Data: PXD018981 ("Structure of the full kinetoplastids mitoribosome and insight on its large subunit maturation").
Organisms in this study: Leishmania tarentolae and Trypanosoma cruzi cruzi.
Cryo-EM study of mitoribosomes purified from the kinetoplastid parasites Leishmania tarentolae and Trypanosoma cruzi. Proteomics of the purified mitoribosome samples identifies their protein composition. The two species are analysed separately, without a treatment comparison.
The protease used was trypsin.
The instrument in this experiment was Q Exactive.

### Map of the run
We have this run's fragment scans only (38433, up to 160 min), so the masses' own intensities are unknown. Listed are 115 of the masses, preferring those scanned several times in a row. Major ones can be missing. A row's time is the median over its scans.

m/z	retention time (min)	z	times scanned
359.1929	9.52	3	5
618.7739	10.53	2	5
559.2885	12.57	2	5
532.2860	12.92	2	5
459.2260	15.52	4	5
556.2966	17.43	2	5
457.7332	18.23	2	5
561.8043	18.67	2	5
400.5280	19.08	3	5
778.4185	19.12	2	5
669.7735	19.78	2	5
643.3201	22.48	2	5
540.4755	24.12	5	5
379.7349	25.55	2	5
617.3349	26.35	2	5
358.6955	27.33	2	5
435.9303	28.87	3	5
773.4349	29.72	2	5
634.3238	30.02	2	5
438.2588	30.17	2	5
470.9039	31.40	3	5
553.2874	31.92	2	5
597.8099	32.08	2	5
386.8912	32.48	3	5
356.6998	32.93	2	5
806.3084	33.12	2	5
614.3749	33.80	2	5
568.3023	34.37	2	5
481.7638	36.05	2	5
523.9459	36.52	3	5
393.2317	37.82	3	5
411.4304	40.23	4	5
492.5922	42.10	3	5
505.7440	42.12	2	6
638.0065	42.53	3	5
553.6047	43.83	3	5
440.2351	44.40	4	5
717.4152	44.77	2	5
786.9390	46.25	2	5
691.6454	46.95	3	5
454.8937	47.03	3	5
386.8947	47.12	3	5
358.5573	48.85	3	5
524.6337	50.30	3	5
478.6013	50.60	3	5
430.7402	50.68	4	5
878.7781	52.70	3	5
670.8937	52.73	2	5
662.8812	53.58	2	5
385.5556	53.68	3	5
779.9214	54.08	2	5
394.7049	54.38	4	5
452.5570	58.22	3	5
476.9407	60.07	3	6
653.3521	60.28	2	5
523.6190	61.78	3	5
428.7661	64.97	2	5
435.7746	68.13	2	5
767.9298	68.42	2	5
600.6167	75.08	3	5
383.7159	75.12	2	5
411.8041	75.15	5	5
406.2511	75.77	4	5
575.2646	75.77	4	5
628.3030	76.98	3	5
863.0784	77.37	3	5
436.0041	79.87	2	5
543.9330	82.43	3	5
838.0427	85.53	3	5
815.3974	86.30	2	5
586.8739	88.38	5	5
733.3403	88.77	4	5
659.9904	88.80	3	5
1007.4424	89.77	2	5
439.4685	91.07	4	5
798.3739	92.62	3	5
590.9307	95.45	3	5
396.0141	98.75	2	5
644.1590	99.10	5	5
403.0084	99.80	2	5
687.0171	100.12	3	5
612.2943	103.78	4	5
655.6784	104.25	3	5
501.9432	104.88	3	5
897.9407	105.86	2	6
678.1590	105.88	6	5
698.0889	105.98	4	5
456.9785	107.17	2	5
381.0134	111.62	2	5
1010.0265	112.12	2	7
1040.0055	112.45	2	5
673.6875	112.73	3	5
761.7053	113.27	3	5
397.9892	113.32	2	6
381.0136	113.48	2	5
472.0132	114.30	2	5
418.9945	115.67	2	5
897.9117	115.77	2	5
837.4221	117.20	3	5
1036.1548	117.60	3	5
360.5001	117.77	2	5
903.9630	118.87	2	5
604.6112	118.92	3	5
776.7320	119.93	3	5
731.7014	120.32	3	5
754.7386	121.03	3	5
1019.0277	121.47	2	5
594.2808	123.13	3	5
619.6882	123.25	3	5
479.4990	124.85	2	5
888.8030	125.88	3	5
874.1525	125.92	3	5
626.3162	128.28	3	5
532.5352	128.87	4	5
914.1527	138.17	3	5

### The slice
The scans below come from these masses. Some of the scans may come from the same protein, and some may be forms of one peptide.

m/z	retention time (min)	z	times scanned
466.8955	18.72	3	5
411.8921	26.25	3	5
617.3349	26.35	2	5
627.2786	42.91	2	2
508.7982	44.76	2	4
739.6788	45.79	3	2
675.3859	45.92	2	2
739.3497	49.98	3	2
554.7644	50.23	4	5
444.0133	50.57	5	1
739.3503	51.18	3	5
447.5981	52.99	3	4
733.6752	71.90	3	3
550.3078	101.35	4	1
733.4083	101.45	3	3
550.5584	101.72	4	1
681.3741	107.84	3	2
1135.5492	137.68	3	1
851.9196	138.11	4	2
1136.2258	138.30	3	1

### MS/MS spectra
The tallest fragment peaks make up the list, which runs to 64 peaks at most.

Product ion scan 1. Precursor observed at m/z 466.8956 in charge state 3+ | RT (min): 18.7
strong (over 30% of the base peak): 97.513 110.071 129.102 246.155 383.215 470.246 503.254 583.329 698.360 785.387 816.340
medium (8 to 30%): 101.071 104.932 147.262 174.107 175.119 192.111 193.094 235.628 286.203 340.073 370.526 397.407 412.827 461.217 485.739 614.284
Ions assigned:
mz,ion
175.119,y1 +R
246.155,y2 +A
383.215,y3 +H
192.111,y3^2+
470.246,y4 +S
235.628,y4^2+
583.329,y5 +L
698.360,y6 +D
785.387,y7 +S
485.739,y9^2+ +GQ
614.284,b6
816.340,b8 +SD
461.217,parent-NH3^3+
101.071,Q immonium
110.071,H immonium
Possible identities:
  KANDGQSDLSHAR - near certain
From: LysM domain-containing protein (Tc00.1047053507941.10, Q4DEM5, Trypanosoma cruzi)

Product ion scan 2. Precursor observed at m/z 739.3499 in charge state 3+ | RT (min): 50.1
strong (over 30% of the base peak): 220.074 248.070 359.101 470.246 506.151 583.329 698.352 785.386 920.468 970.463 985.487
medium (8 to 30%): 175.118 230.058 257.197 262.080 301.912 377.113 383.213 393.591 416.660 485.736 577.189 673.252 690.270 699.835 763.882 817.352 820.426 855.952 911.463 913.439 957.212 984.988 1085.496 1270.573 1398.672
Compared with scan 1, the neutral mass is about 817.36 Da heavier. Recurring here: that scan's y1, y3, y4, y5, y6, y7 and y9^2+.
Ions assigned:
mz,ion
175.118,y1 +R
383.213,y3 +HA
470.246,y4 +S
583.329,y5 +L
698.352,y6 +D
785.386,y7 +S
913.439,y8 +Q
970.463,y9 +G
485.736,y9^2+
1085.496,y10 +D
1270.573,y12 +AN
1398.672,y13 +K
699.835,y13^2+
763.882,y14^2+ +K
820.426,y15^2+ +L
855.952,y16^2+ +A
920.468,y17^2+ +E
984.988,y18^2+ +E
248.070,b2 +C(+57.02)S
377.113,b3 +E
506.151,b4 +E
577.189,b5 +A
690.270,b6 +L
817.352,b15^2+
911.463,y17-H2O^2+
230.058,b2-H2O
359.101,b3-H2O
220.074,a2
257.197,internal KK
985.487,y18^2+ iso1
Possible identities:
  C(+57.02)SEEALKKANDGQSDLSHAR - near certain
From: LysM domain-containing protein (Tc00.1047053507941.10, Q4DEM5, Trypanosoma cruzi)

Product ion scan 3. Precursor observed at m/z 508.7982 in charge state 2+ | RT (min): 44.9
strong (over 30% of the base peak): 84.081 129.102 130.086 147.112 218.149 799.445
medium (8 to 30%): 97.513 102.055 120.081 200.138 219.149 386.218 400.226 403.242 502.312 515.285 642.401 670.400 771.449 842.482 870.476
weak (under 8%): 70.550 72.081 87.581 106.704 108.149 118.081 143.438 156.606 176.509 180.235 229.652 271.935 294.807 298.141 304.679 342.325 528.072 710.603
Ions assigned:
mz,ion
147.112,y1 +K
218.149,y2 +A
515.285,y5 +PAE
403.242,b3 +FVR
502.312,b4 +V
670.400,b6 +PA
799.445,b7 +E
400.226,b7^2+
870.476,b8 +A
129.102,y1-H2O
130.086,y1-NH3
200.138,y2-H2O
386.218,b3-NH3
219.149,a2
771.449,a7
842.482,a8
298.141,internal PAE
72.081,V immonium
84.081,K-NH3 immonium
102.055,E immonium
120.081,F immonium
Possible identities:
  FVRVPAEAK - near certain
From: LysM domain-containing protein (Tc00.1047053507941.10, Q4DEM5, Trypanosoma cruzi)

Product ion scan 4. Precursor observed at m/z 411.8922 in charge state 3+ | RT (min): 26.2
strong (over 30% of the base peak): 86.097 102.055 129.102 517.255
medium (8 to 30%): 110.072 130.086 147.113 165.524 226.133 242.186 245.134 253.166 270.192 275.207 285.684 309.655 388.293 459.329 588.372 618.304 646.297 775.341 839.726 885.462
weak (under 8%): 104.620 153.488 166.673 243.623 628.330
Ions assigned:
mz,ion
147.113,y1 +K
275.207,y2 +K
388.293,y3 +L
459.329,y4 +A
588.372,y5 +E
270.192,b2 +LR
517.255,b4 +C(+57.02)S
646.297,b5 +E
775.341,b6 +E
129.102,y1-H2O
130.086,y1-NH3
285.684,y5-H2O^2+
253.166,b2-NH3
618.304,a5
242.186,internal LK
86.097,L/I immonium
102.055,E immonium
Possible identities:
  LRC(+57.02)SEEALKK - near certain
From: LysM domain-containing protein (Tc00.1047053507941.10, Q4DEM5, Trypanosoma cruzi)

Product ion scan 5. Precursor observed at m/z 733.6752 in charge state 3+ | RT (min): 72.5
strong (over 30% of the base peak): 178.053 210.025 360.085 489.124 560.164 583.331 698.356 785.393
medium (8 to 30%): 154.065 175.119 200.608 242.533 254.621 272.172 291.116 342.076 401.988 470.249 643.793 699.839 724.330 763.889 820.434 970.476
Compared with scan 2, this peptide measures about 17.02 Da lighter. The peaks in common include that scan's y4, y5, y6, y7, y9, y13^2+, y14^2+ and y15^2+. Shifted by that mass: scan 2's b3 to 360.085, b4 to 489.124, b5 to 560.164.
Ions assigned:
mz,ion
175.119,y1 +R
470.249,y4 +SHA
583.331,y5 +L
698.356,y6 +D
785.393,y7 +S
970.476,y9 +GQ
699.839,y13^2+
763.889,y14^2+ +K
820.434,y15^2+ +L
360.085,b3 +C(+39.99)SE
489.124,b4 +E
560.164,b5 +A
643.793,b12^2+
342.076,b3-H2O
Possible identities:
  C(+39.99)SEEALKKANDGQSDLSHAR - likely
From: LysM domain-containing protein (Tc00.1047053507941.10, Q4DEM5, Trypanosoma cruzi), if the peptide is right

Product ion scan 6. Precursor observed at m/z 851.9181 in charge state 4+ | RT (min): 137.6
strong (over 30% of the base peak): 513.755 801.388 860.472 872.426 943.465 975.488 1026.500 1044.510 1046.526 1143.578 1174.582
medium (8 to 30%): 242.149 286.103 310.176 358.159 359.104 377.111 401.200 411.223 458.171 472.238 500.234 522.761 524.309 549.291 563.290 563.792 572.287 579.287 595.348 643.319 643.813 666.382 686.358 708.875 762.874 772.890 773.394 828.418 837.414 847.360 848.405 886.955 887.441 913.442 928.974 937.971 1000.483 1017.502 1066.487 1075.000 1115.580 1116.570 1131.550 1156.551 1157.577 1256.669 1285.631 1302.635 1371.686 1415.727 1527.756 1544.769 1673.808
Ions assigned:
mz,ion
310.176,y2 +YK
411.223,y3 +T
524.309,y4 +L
595.348,y5 +A
666.382,y6 +A
860.472,y8 +GH
975.488,y9 +N(+0.98)
1046.526,y10 +A
1174.582,y11 +Q
1302.635,y12 +Q
1415.727,y13 +L
1544.769,y14 +E
772.890,y14^2+
1673.808,y15 +E
837.414,y15^2+
886.955,y16^2+ +V
1075.000,y19^2+ +DC(+57.02)T
1131.550,y20^2+ +L
686.358,b5
801.388,b6 +D
401.200,b6^2+
872.426,b7 +A
943.465,b8 +A
472.238,b8^2+
1044.510,b9 +T
522.761,b9^2+
1143.578,b10 +V
572.287,b10^2+
1256.669,b11 +L
1371.686,b12 +D
1157.577,y11-NH3
579.287,y11-NH3^2+
1285.631,y12-NH3
643.319,y12-NH3^2+
1527.756,y14-NH3
828.418,y15-H2O^2+
1066.487,y19-NH3^2+
1026.500,b9-H2O
513.755,b9-H2O^2+
563.290,b10-H2O^2+
773.394,a6
1115.580,a10
242.149,internal LQ
358.159,internal VEE
359.104,internal DC(+57.02)T-H2O
377.111,internal DC(+57.02)T
500.234,internal EELQ
563.792,b10-H2O^2+ iso1
Possible identities:
  IRTWEDAATVLDC(+57.02)TVEELQQAN(+0.98)GHAALTYK - near certain
From: LysM domain-containing protein (Tc00.1047053507941.10, Q4DEM5, Trypanosoma cruzi)

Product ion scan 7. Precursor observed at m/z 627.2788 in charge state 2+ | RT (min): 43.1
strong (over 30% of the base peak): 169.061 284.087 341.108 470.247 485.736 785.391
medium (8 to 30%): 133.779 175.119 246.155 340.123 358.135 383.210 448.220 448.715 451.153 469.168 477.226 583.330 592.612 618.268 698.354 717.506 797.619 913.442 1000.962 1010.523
Relative to scan 1, the neutral mass is about 145.12 Da lighter. Recurring here: scan 1's y1, y2, y3, y4, y5, y6, y7 and y9^2+. Shifted by that mass: that scan's b6 to 469.168 (b5 here).
Ions assigned:
mz,ion
175.119,y1 +R
246.155,y2 +A
383.210,y3 +H
470.247,y4 +S
583.330,y5 +L
698.354,y6 +D
785.391,y7 +S
913.442,y8 +Q
485.736,y9^2+ +G
169.061,b2 +AN(-17.03)
284.087,b3 +D
341.108,b4 +G
469.168,b5 +Q
448.220,y8-H2O^2+
448.715,y8-NH3^2+
477.226,y9-NH3^2+
451.153,b5-H2O
618.268,parent-H2O^2+
Possible identities:
  AN(-17.03)DGQSDLSHAR - likely
From: LysM domain-containing protein (Tc00.1047053507941.10, Q4DEM5, Trypanosoma cruzi), if the peptide is right

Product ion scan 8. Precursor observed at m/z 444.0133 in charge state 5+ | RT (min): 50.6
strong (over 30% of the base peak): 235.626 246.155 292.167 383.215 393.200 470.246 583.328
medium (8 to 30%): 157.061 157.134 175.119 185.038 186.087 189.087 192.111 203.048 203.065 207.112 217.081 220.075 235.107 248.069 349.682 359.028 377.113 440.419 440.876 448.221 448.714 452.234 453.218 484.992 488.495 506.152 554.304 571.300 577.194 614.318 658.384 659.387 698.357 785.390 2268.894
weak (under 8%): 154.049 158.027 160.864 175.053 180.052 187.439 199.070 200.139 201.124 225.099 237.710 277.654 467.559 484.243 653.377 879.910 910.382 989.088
The same neutral mass as scan 2, at another charge and at about the same time. The peaks in common include scan 2's b4, b5, y1, y3, y4, y5, y6 and y7.
Ions assigned:
mz,ion
175.119,y1 +R
246.155,y2 +A
383.215,y3 +H
192.111,y3^2+
470.246,y4 +S
235.626,y4^2+
583.328,y5 +L
292.167,y5^2+
698.357,y6 +D
349.682,y6^2+
785.390,y7 +S
393.200,y7^2+
248.069,b2 +C(+57.02)S
377.113,b3 +E
506.152,b4 +E
577.194,b5 +A
452.234,y4-H2O
453.218,y4-NH3
448.221,y8-H2O^2+
448.714,y8-NH3^2+
220.075,a2
186.087,internal AN
189.087,internal SE-CO
199.070,internal SE-H2O
200.139,internal KA
201.124,internal LS
203.065,internal SD
217.081,internal SE
225.099,internal SH
Possible identities:
  C(+57.02)SEEALKKANDGQSDLSHAR - near certain
From: LysM domain-containing protein (Tc00.1047053507941.10, Q4DEM5, Trypanosoma cruzi)

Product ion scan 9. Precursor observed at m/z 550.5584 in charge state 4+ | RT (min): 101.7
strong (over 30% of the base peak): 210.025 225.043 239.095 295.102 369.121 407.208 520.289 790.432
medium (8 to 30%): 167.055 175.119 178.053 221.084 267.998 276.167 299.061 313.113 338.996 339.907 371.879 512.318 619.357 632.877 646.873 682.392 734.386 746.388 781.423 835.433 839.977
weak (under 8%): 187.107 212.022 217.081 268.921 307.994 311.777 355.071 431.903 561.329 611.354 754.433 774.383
Ions assigned:
mz,ion
175.119,y1 +R
276.167,y2 +T
407.208,y3 +M
520.289,y4 +L
619.357,y5 +V
734.386,y6 +D
835.433,y7 +T
512.318,b4
611.354,b10^2+
646.873,b11^2+ +A
682.392,b12^2+ +A
790.432,b14^2+ +TD
839.977,b15^2+ +V
781.423,b14-H2O^2+
Possible identities:
  RLLEPQLRSQAATDVLMTR selected as M+1 - near certain
From: LysM domain-containing protein (Tc00.1047053507941.10, Q4DEM5, Trypanosoma cruzi)

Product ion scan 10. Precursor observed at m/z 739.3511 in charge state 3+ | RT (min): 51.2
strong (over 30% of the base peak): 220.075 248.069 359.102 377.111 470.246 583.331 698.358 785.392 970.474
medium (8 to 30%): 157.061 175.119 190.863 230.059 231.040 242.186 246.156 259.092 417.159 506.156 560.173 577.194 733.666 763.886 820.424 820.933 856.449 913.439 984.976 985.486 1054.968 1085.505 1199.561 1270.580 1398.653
The same neutral mass as scan 8, in a different charge state. Recurring here: that scan's b4, b5, y1, y2, y4, y5, y6 and y7.
Ions assigned:
mz,ion
175.119,y1 +R
246.156,y2 +A
470.246,y4 +SH
583.331,y5 +L
698.358,y6 +D
785.392,y7 +S
913.439,y8 +Q
970.474,y9 +G
1085.505,y10 +D
1270.580,y12 +AN
1398.653,y13 +K
763.886,y14^2+ +K
820.424,y15^2+ +L
984.976,y18^2+ +EEA
248.069,b2 +C(+57.02)S
377.111,b3 +E
506.156,b4 +E
577.194,b5 +A
230.059,b2-H2O
359.102,b3-H2O
220.075,a2
733.666,parent-NH3^3+
242.186,internal LK
259.092,internal EE
417.159,internal SEEA
820.933,y15^2+ iso1
985.486,y18^2+ iso1
Possible identities:
  C(+57.02)SEEALKKANDGQSDLSHAR - near certain
From: LysM domain-containing protein (Tc00.1047053507941.10, Q4DEM5, Trypanosoma cruzi)

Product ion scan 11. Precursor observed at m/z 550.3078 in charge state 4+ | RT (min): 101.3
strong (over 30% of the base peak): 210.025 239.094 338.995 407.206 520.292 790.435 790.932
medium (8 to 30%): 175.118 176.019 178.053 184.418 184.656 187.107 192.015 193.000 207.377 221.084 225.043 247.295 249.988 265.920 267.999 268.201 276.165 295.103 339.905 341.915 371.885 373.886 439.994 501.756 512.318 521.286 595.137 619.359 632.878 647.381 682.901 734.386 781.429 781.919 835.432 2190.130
Ions assigned:
mz,ion
175.118,y1 +R
276.165,y2 +T
407.206,y3 +M
520.292,y4 +L
619.359,y5 +V
734.386,y6 +D
835.432,y7 +T
512.318,b4
790.435,b14^2+
781.429,b14-H2O^2+
781.919,b14-NH3^2+
Possible identities:
  RLLEPQLRSQAATDVLMTR - very likely
From: LysM domain-containing protein (Tc00.1047053507941.10, Q4DEM5, Trypanosoma cruzi)

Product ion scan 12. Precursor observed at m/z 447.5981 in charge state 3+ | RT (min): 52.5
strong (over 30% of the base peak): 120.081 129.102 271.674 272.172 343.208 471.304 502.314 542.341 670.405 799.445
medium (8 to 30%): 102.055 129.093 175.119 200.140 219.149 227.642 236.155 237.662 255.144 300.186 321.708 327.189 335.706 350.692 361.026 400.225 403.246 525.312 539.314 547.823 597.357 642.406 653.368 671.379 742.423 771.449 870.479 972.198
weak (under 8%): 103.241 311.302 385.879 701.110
Relative to scan 3, the neutral mass is about 324.19 Da heavier. Shared peaks include scan 3's b3, b4, b6, b7, b7^2+ and b8. Moved by the same mass: scan 3's y1 to 471.304 (y4 here), y2 to 542.341 (y5 here).
Ions assigned:
mz,ion
175.119,y1 +R
272.172,y2 +P
343.208,y3 +A
471.304,y4 +K
236.155,y4^2+
542.341,y5 +A
271.674,y5^2+
671.379,y6 +E
742.423,y7 +A
547.823,y10^2+ +RVP
597.357,y11^2+ +V
403.246,b3 +FVR
502.314,b4 +V
300.186,b5^2+ +P
670.405,b6 +A
335.706,b6^2+
799.445,b7 +E
400.225,b7^2+
870.479,b8 +A
255.144,y2-NH3
227.642,y4-NH3^2+
525.312,y5-NH3
539.314,y10-NH3^2+
653.368,b6-NH3
327.189,b6-NH3^2+
219.149,a2
642.406,a6
771.449,a7
200.140,internal AK
102.055,E immonium
120.081,F immonium
Possible identities:
  FVRVPAEAKAPR - near certain
From: LysM domain-containing protein (Tc00.1047053507941.10, Q4DEM5, Trypanosoma cruzi)

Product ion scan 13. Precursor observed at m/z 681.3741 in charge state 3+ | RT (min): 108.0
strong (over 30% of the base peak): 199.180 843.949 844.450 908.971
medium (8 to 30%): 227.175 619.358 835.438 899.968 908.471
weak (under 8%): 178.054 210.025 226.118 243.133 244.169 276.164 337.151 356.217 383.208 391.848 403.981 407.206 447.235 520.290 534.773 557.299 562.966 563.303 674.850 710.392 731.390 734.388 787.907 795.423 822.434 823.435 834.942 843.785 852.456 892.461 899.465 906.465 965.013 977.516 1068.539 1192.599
Compared with scan 11, the neutral mass is about 156.10 Da lighter. Recurring here: scan 11's y2, y3, y4, y5, y6 and y7. Shifted by that mass: that scan's b4 to 356.217 (b3 here).
Ions assigned:
mz,ion
276.164,y2 +TR
407.206,y3 +M
520.290,y4 +L
619.358,y5 +V
734.388,y6 +D
835.438,y7 +T
906.465,y8 +A
1192.599,y11 +SQA
674.850,y12^2+ +R
731.390,y13^2+ +L
795.423,y14^2+ +Q
843.949,y15^2+ +P
562.966,y15^3+
908.471,y16^2+ +E
965.013,y17^2+ +L
227.175,b2 +LL
356.217,b3 +E
834.942,y15-H2O^2+
899.465,y16-H2O^2+
199.180,a2
226.118,internal PQ
243.133,internal LE
710.392,internal PQLRSQ
563.303,y15^3+ iso1
844.450,y15^2+ iso1
899.968,y16-H2O^2+ iso1
908.971,y16^2+ iso1
Possible identities:
  LLEPQLRSQAATDVLMTR - near certain
From: LysM domain-containing protein (Tc00.1047053507941.10, Q4DEM5, Trypanosoma cruzi)

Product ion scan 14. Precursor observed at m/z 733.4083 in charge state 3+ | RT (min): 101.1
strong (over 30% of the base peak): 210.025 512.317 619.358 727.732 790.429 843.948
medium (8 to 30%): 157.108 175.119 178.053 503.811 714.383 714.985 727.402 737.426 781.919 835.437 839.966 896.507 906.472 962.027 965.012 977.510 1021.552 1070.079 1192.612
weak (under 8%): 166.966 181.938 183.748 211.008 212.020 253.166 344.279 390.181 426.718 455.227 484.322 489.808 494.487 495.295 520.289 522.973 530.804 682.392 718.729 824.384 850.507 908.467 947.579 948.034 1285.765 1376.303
Same neutral mass as scan 11, at another charge and at about the same time. The peaks in common include that scan's b4, b14^2+, y1, y4, y5 and y7.
Ions assigned:
mz,ion
175.119,y1 +R
520.289,y4 +LMT
619.358,y5 +V
835.437,y7 +TD
906.472,y8 +A
977.510,y9 +A
1192.612,y11 +SQ
843.948,y15^2+
908.467,y16^2+ +E
965.012,y17^2+ +L
1021.552,y18^2+ +L
512.317,b4
737.426,b6 +PQ
850.507,b7 +L
503.811,b8^2+ +R
682.392,b12^2+
790.429,b14^2+ +TD
839.966,b15^2+ +V
896.507,b16^2+ +L
962.027,b17^2+ +M
157.108,y1-H2O
390.181,y3-NH3
253.166,b2-NH3
495.295,b4-NH3
781.919,b14-NH3^2+
484.322,a4
727.402,parent-H2O^3+
727.732,parent-NH3^3+
Possible identities:
  RLLEPQLRSQAATDVLMTR - near certain
From: LysM domain-containing protein (Tc00.1047053507941.10, Q4DEM5, Trypanosoma cruzi)

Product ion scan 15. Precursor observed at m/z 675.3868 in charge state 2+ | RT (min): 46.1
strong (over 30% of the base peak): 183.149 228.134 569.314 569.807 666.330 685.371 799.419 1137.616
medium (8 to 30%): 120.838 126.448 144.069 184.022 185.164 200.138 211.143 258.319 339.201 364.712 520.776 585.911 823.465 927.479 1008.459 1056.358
Ions assigned:
mz,ion
685.371,y6
799.419,y7 +N
927.479,y8 +Q
520.776,y9^2+ +L
1137.616,y10 +P
569.314,y10^2+
185.164,a2
183.149,internal LP-CO
211.143,internal LP
339.201,internal PLQ
Possible identities:
  VLPLQNPNNGKR - very likely
From: LysM domain-containing protein (Tc00.1047053507941.10, Q4DEM5, Trypanosoma cruzi)

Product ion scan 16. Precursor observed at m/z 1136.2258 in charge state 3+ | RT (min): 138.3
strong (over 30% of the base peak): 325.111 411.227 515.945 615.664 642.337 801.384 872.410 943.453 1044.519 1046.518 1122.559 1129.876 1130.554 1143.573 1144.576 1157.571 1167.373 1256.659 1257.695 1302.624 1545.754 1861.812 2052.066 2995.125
Ions assigned:
mz,ion
411.227,y3 +TYK
1046.518,y10
1302.624,y12 +QQ
801.384,b6
872.410,b7 +A
943.453,b8 +A
1044.519,b9 +T
1143.573,b10 +V
1256.659,b11 +L
1157.571,y11-NH3
1129.876,parent-NH3^3+
1144.576,b10 iso1
Possible identities:
  IRTWEDAATVLDC(+57.02)TVEELQQAN(+0.98)GHAALTYK selected as M+2 - very likely
From: LysM domain-containing protein (Tc00.1047053507941.10, Q4DEM5, Trypanosoma cruzi)

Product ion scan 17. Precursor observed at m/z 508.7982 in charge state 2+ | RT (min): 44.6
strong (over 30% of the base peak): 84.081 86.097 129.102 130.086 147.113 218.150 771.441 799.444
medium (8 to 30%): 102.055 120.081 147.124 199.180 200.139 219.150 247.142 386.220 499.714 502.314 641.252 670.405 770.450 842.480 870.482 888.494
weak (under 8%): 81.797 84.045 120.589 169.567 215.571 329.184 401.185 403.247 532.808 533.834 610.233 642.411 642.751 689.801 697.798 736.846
Same precursor as scan 3 and at about the same time. Recurring here: scan 3's b3, b4, b6, b7, b8, y1 and y2.
Ions assigned:
mz,ion
147.113,y1 +K
218.150,y2 +A
770.450,y7
247.142,b2 +FV
403.247,b3 +R
502.314,b4 +V
670.405,b6 +PA
799.444,b7 +E
870.482,b8 +A
129.102,y1-H2O
130.086,y1-NH3
200.139,y2-H2O
329.184,y3-H2O
386.220,b3-NH3
219.150,a2
642.411,a6
84.045,E-H2O immonium
84.081,K-NH3 immonium
102.055,E immonium
120.081,F immonium
Possible identities:
  FVRVPAEAK - near certain
From: LysM domain-containing protein (Tc00.1047053507941.10, Q4DEM5, Trypanosoma cruzi)

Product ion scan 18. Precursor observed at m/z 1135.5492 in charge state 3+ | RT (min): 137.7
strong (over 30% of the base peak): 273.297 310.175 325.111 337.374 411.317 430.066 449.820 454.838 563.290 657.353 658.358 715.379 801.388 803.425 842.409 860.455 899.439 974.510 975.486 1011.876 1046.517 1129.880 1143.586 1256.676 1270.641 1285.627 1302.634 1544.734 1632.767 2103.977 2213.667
Same neutral mass as scan 6, in a different charge state and at about the same time. Recurring here: scan 6's b6, b10, b11, y2, y8, y9, y10 and y12.
Ions assigned:
mz,ion
310.175,y2 +YK
803.425,y7
860.455,y8 +G
975.486,y9 +N(+0.98)
1046.517,y10 +A
1302.634,y12 +QQ
801.388,b6
1143.586,b10
1256.676,b11 +L
1632.767,b14 +DC(+57.02)T
1285.627,y12-NH3
563.290,b10-H2O^2+
1129.880,parent-NH3^3+
Possible identities:
  IRTWEDAATVLDC(+57.02)TVEELQQAN(+0.98)GHAALTYK - very likely
From: LysM domain-containing protein (Tc00.1047053507941.10, Q4DEM5, Trypanosoma cruzi)

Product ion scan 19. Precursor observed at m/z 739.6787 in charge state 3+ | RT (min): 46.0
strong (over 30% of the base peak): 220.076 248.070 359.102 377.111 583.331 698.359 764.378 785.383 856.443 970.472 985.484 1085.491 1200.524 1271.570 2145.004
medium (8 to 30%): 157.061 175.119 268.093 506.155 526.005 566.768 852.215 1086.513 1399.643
Relative to scan 10, this peptide measures about 0.98 Da heavier. The peaks in common include scan 10's b3, b4, y1, y5, y6, y7, y9 and y10. Shifted by that mass, divided by the ion's charge: that scan's y12 to 1271.570, y13 to 1399.643, y14^2+ to 764.378, y18^2+ to 985.484.
Ions assigned:
mz,ion
175.119,y1 +R
583.331,y5
698.359,y6 +D
785.383,y7 +S
970.472,y9 +GQ
1085.491,y10 +D
1200.524,y11 +N(+0.98)
1271.570,y12 +A
1399.643,y13 +K
764.378,y14^2+ +K
856.443,y16^2+ +AL
985.484,y18^2+ +EE
248.070,b2 +C(+57.02)S
377.111,b3 +E
506.155,b4 +E
566.768,b10^2+
359.102,b3-H2O
220.076,a2
Possible identities:
  C(+57.02)SEEALKKAN(+0.98)DGQSDLSHAR - near certain
From: LysM domain-containing protein (Tc00.1047053507941.10, Q4DEM5, Trypanosoma cruzi)

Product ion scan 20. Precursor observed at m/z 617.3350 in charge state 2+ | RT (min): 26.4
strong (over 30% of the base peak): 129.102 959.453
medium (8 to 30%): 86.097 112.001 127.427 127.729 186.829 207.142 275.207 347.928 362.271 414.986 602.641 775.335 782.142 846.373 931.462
Ions assigned:
mz,ion
275.207,y2 +KK
775.335,b6
846.373,b7 +A
959.453,b8 +L
129.102,y1-H2O
931.462,a8
86.097,L/I immonium
Possible identities:
  LRC(+57.02)SEEALKK - very likely
From: LysM domain-containing protein (Tc00.1047053507941.10, Q4DEM5, Trypanosoma cruzi)

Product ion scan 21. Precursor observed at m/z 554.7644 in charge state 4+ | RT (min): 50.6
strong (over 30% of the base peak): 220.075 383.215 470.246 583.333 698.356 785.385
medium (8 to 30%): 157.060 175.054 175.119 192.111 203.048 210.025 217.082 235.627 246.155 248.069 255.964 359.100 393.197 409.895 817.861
Same neutral mass as scan 2, in a different charge state and at about the same time. Recurring here: scan 2's b2, y1, y3, y4, y5, y6 and y7.
Ions assigned:
mz,ion
175.119,y1 +R
246.155,y2 +A
383.215,y3 +H
192.111,y3^2+
470.246,y4 +S
235.627,y4^2+
583.333,y5 +L
698.356,y6 +D
785.385,y7 +S
393.197,y7^2+
248.069,b2 +C(+57.02)S
359.100,b3-H2O
220.075,a2
217.082,internal SE
Possible identities:
  C(+57.02)SEEALKKANDGQSDLSHAR - very likely
From: LysM domain-containing protein (Tc00.1047053507941.10, Q4DEM5, Trypanosoma cruzi)

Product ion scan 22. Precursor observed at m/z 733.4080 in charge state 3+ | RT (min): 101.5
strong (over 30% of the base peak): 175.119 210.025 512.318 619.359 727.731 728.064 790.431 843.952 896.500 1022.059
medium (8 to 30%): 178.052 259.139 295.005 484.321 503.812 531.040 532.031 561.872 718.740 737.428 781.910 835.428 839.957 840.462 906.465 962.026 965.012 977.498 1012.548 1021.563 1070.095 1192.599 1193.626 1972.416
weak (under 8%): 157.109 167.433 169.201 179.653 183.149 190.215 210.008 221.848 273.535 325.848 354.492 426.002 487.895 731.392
The same neutral mass as scan 11, in a different charge state and at about the same time. Recurring here: scan 11's b4, b14^2+, y1, y5 and y7.
Ions assigned:
mz,ion
175.119,y1 +R
619.359,y5
835.428,y7 +TD
906.465,y8 +A
977.498,y9 +A
1192.599,y11 +SQ
731.392,y13^2+ +LR
843.952,y15^2+ +PQ
965.012,y17^2+ +LE
1021.563,y18^2+ +L
512.318,b4
737.428,b6 +PQ
503.812,b8^2+ +LR
790.431,b14^2+
839.957,b15^2+ +V
896.500,b16^2+ +L
962.026,b17^2+ +M
1012.548,b18^2+ +T
157.109,y1-H2O
259.139,y2-NH3
781.910,b14-NH3^2+
484.321,a4
727.731,parent-NH3^3+
728.064,parent-NH3^3+ iso1
840.462,b15^2+ iso1
1022.059,y18^2+ iso1
Possible identities:
  RLLEPQLRSQAATDVLMTR - near certain
From: LysM domain-containing protein (Tc00.1047053507941.10, Q4DEM5, Trypanosoma cruzi)

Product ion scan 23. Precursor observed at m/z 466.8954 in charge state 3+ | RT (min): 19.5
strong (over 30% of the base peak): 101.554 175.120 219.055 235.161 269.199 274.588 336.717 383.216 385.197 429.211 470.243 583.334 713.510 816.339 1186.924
Same precursor as scan 1. Recurring here: that scan's b8, y1, y3, y4 and y5.
Ions assigned:
mz,ion
175.120,y1 +R
383.216,y3 +HA
470.243,y4 +S
583.334,y5 +L
429.211,b4
816.339,b8
Possible identities:
  KANDGQSDLSHAR - very likely
From: LysM domain-containing protein (Tc00.1047053507941.10, Q4DEM5, Trypanosoma cruzi)

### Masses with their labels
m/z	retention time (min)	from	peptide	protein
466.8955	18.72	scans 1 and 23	KANDGQSDLSHAR	LysM domain-containing protein (Q4DEM5)
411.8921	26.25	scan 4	LRC(+57.02)SEEALKK	LysM domain-containing protein (Q4DEM5)
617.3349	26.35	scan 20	LRC(+57.02)SEEALKK	LysM domain-containing protein (Q4DEM5)
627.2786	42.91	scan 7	AN(-17.03)DGQSDLSHAR (uncertain)	LysM domain-containing protein (Q4DEM5), if the peptide is right
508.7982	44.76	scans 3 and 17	FVRVPAEAK	LysM domain-containing protein (Q4DEM5)
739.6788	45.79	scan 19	C(+57.02)SEEALKKAN(+0.98)DGQSDLSHAR	LysM domain-containing protein (Q4DEM5)
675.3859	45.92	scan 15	VLPLQNPNNGKR	LysM domain-containing protein (Q4DEM5)
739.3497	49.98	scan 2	C(+57.02)SEEALKKANDGQSDLSHAR	LysM domain-containing protein (Q4DEM5)
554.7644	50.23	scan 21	C(+57.02)SEEALKKANDGQSDLSHAR	LysM domain-containing protein (Q4DEM5)
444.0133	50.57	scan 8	C(+57.02)SEEALKKANDGQSDLSHAR	LysM domain-containing protein (Q4DEM5)
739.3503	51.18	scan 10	C(+57.02)SEEALKKANDGQSDLSHAR	LysM domain-containing protein (Q4DEM5)
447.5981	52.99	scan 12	FVRVPAEAKAPR	LysM domain-containing protein (Q4DEM5)
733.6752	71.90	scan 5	C(+39.99)SEEALKKANDGQSDLSHAR (uncertain)	LysM domain-containing protein (Q4DEM5), if the peptide is right
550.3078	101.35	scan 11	RLLEPQLRSQAATDVLMTR	LysM domain-containing protein (Q4DEM5)
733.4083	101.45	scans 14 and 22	RLLEPQLRSQAATDVLMTR	LysM domain-containing protein (Q4DEM5)
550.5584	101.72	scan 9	RLLEPQLRSQAATDVLMTR selected as M+1	LysM domain-containing protein (Q4DEM5)
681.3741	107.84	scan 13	LLEPQLRSQAATDVLMTR	LysM domain-containing protein (Q4DEM5)
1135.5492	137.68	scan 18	IRTWEDAATVLDC(+57.02)TVEELQQAN(+0.98)GHAALTYK	LysM domain-containing protein (Q4DEM5)
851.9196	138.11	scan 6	IRTWEDAATVLDC(+57.02)TVEELQQAN(+0.98)GHAALTYK	LysM domain-containing protein (Q4DEM5)
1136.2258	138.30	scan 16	IRTWEDAATVLDC(+57.02)TVEELQQAN(+0.98)GHAALTYK selected as M+2	LysM domain-containing protein (Q4DEM5)

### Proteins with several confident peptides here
- Scans 1, 2, 3, 4, 6, 8, 9, 10, 11, 12, 13, 14, 15, 16, 17, 18, 19, 20, 21, 22 and 23: 9 peptides of LysM domain-containing protein (Tc00.1047053507941.10, Q4DEM5, Trypanosoma cruzi). These scans cover residues 540-581 and 632-684 of its 818 residues. Scans 5 and 7 may belong here too.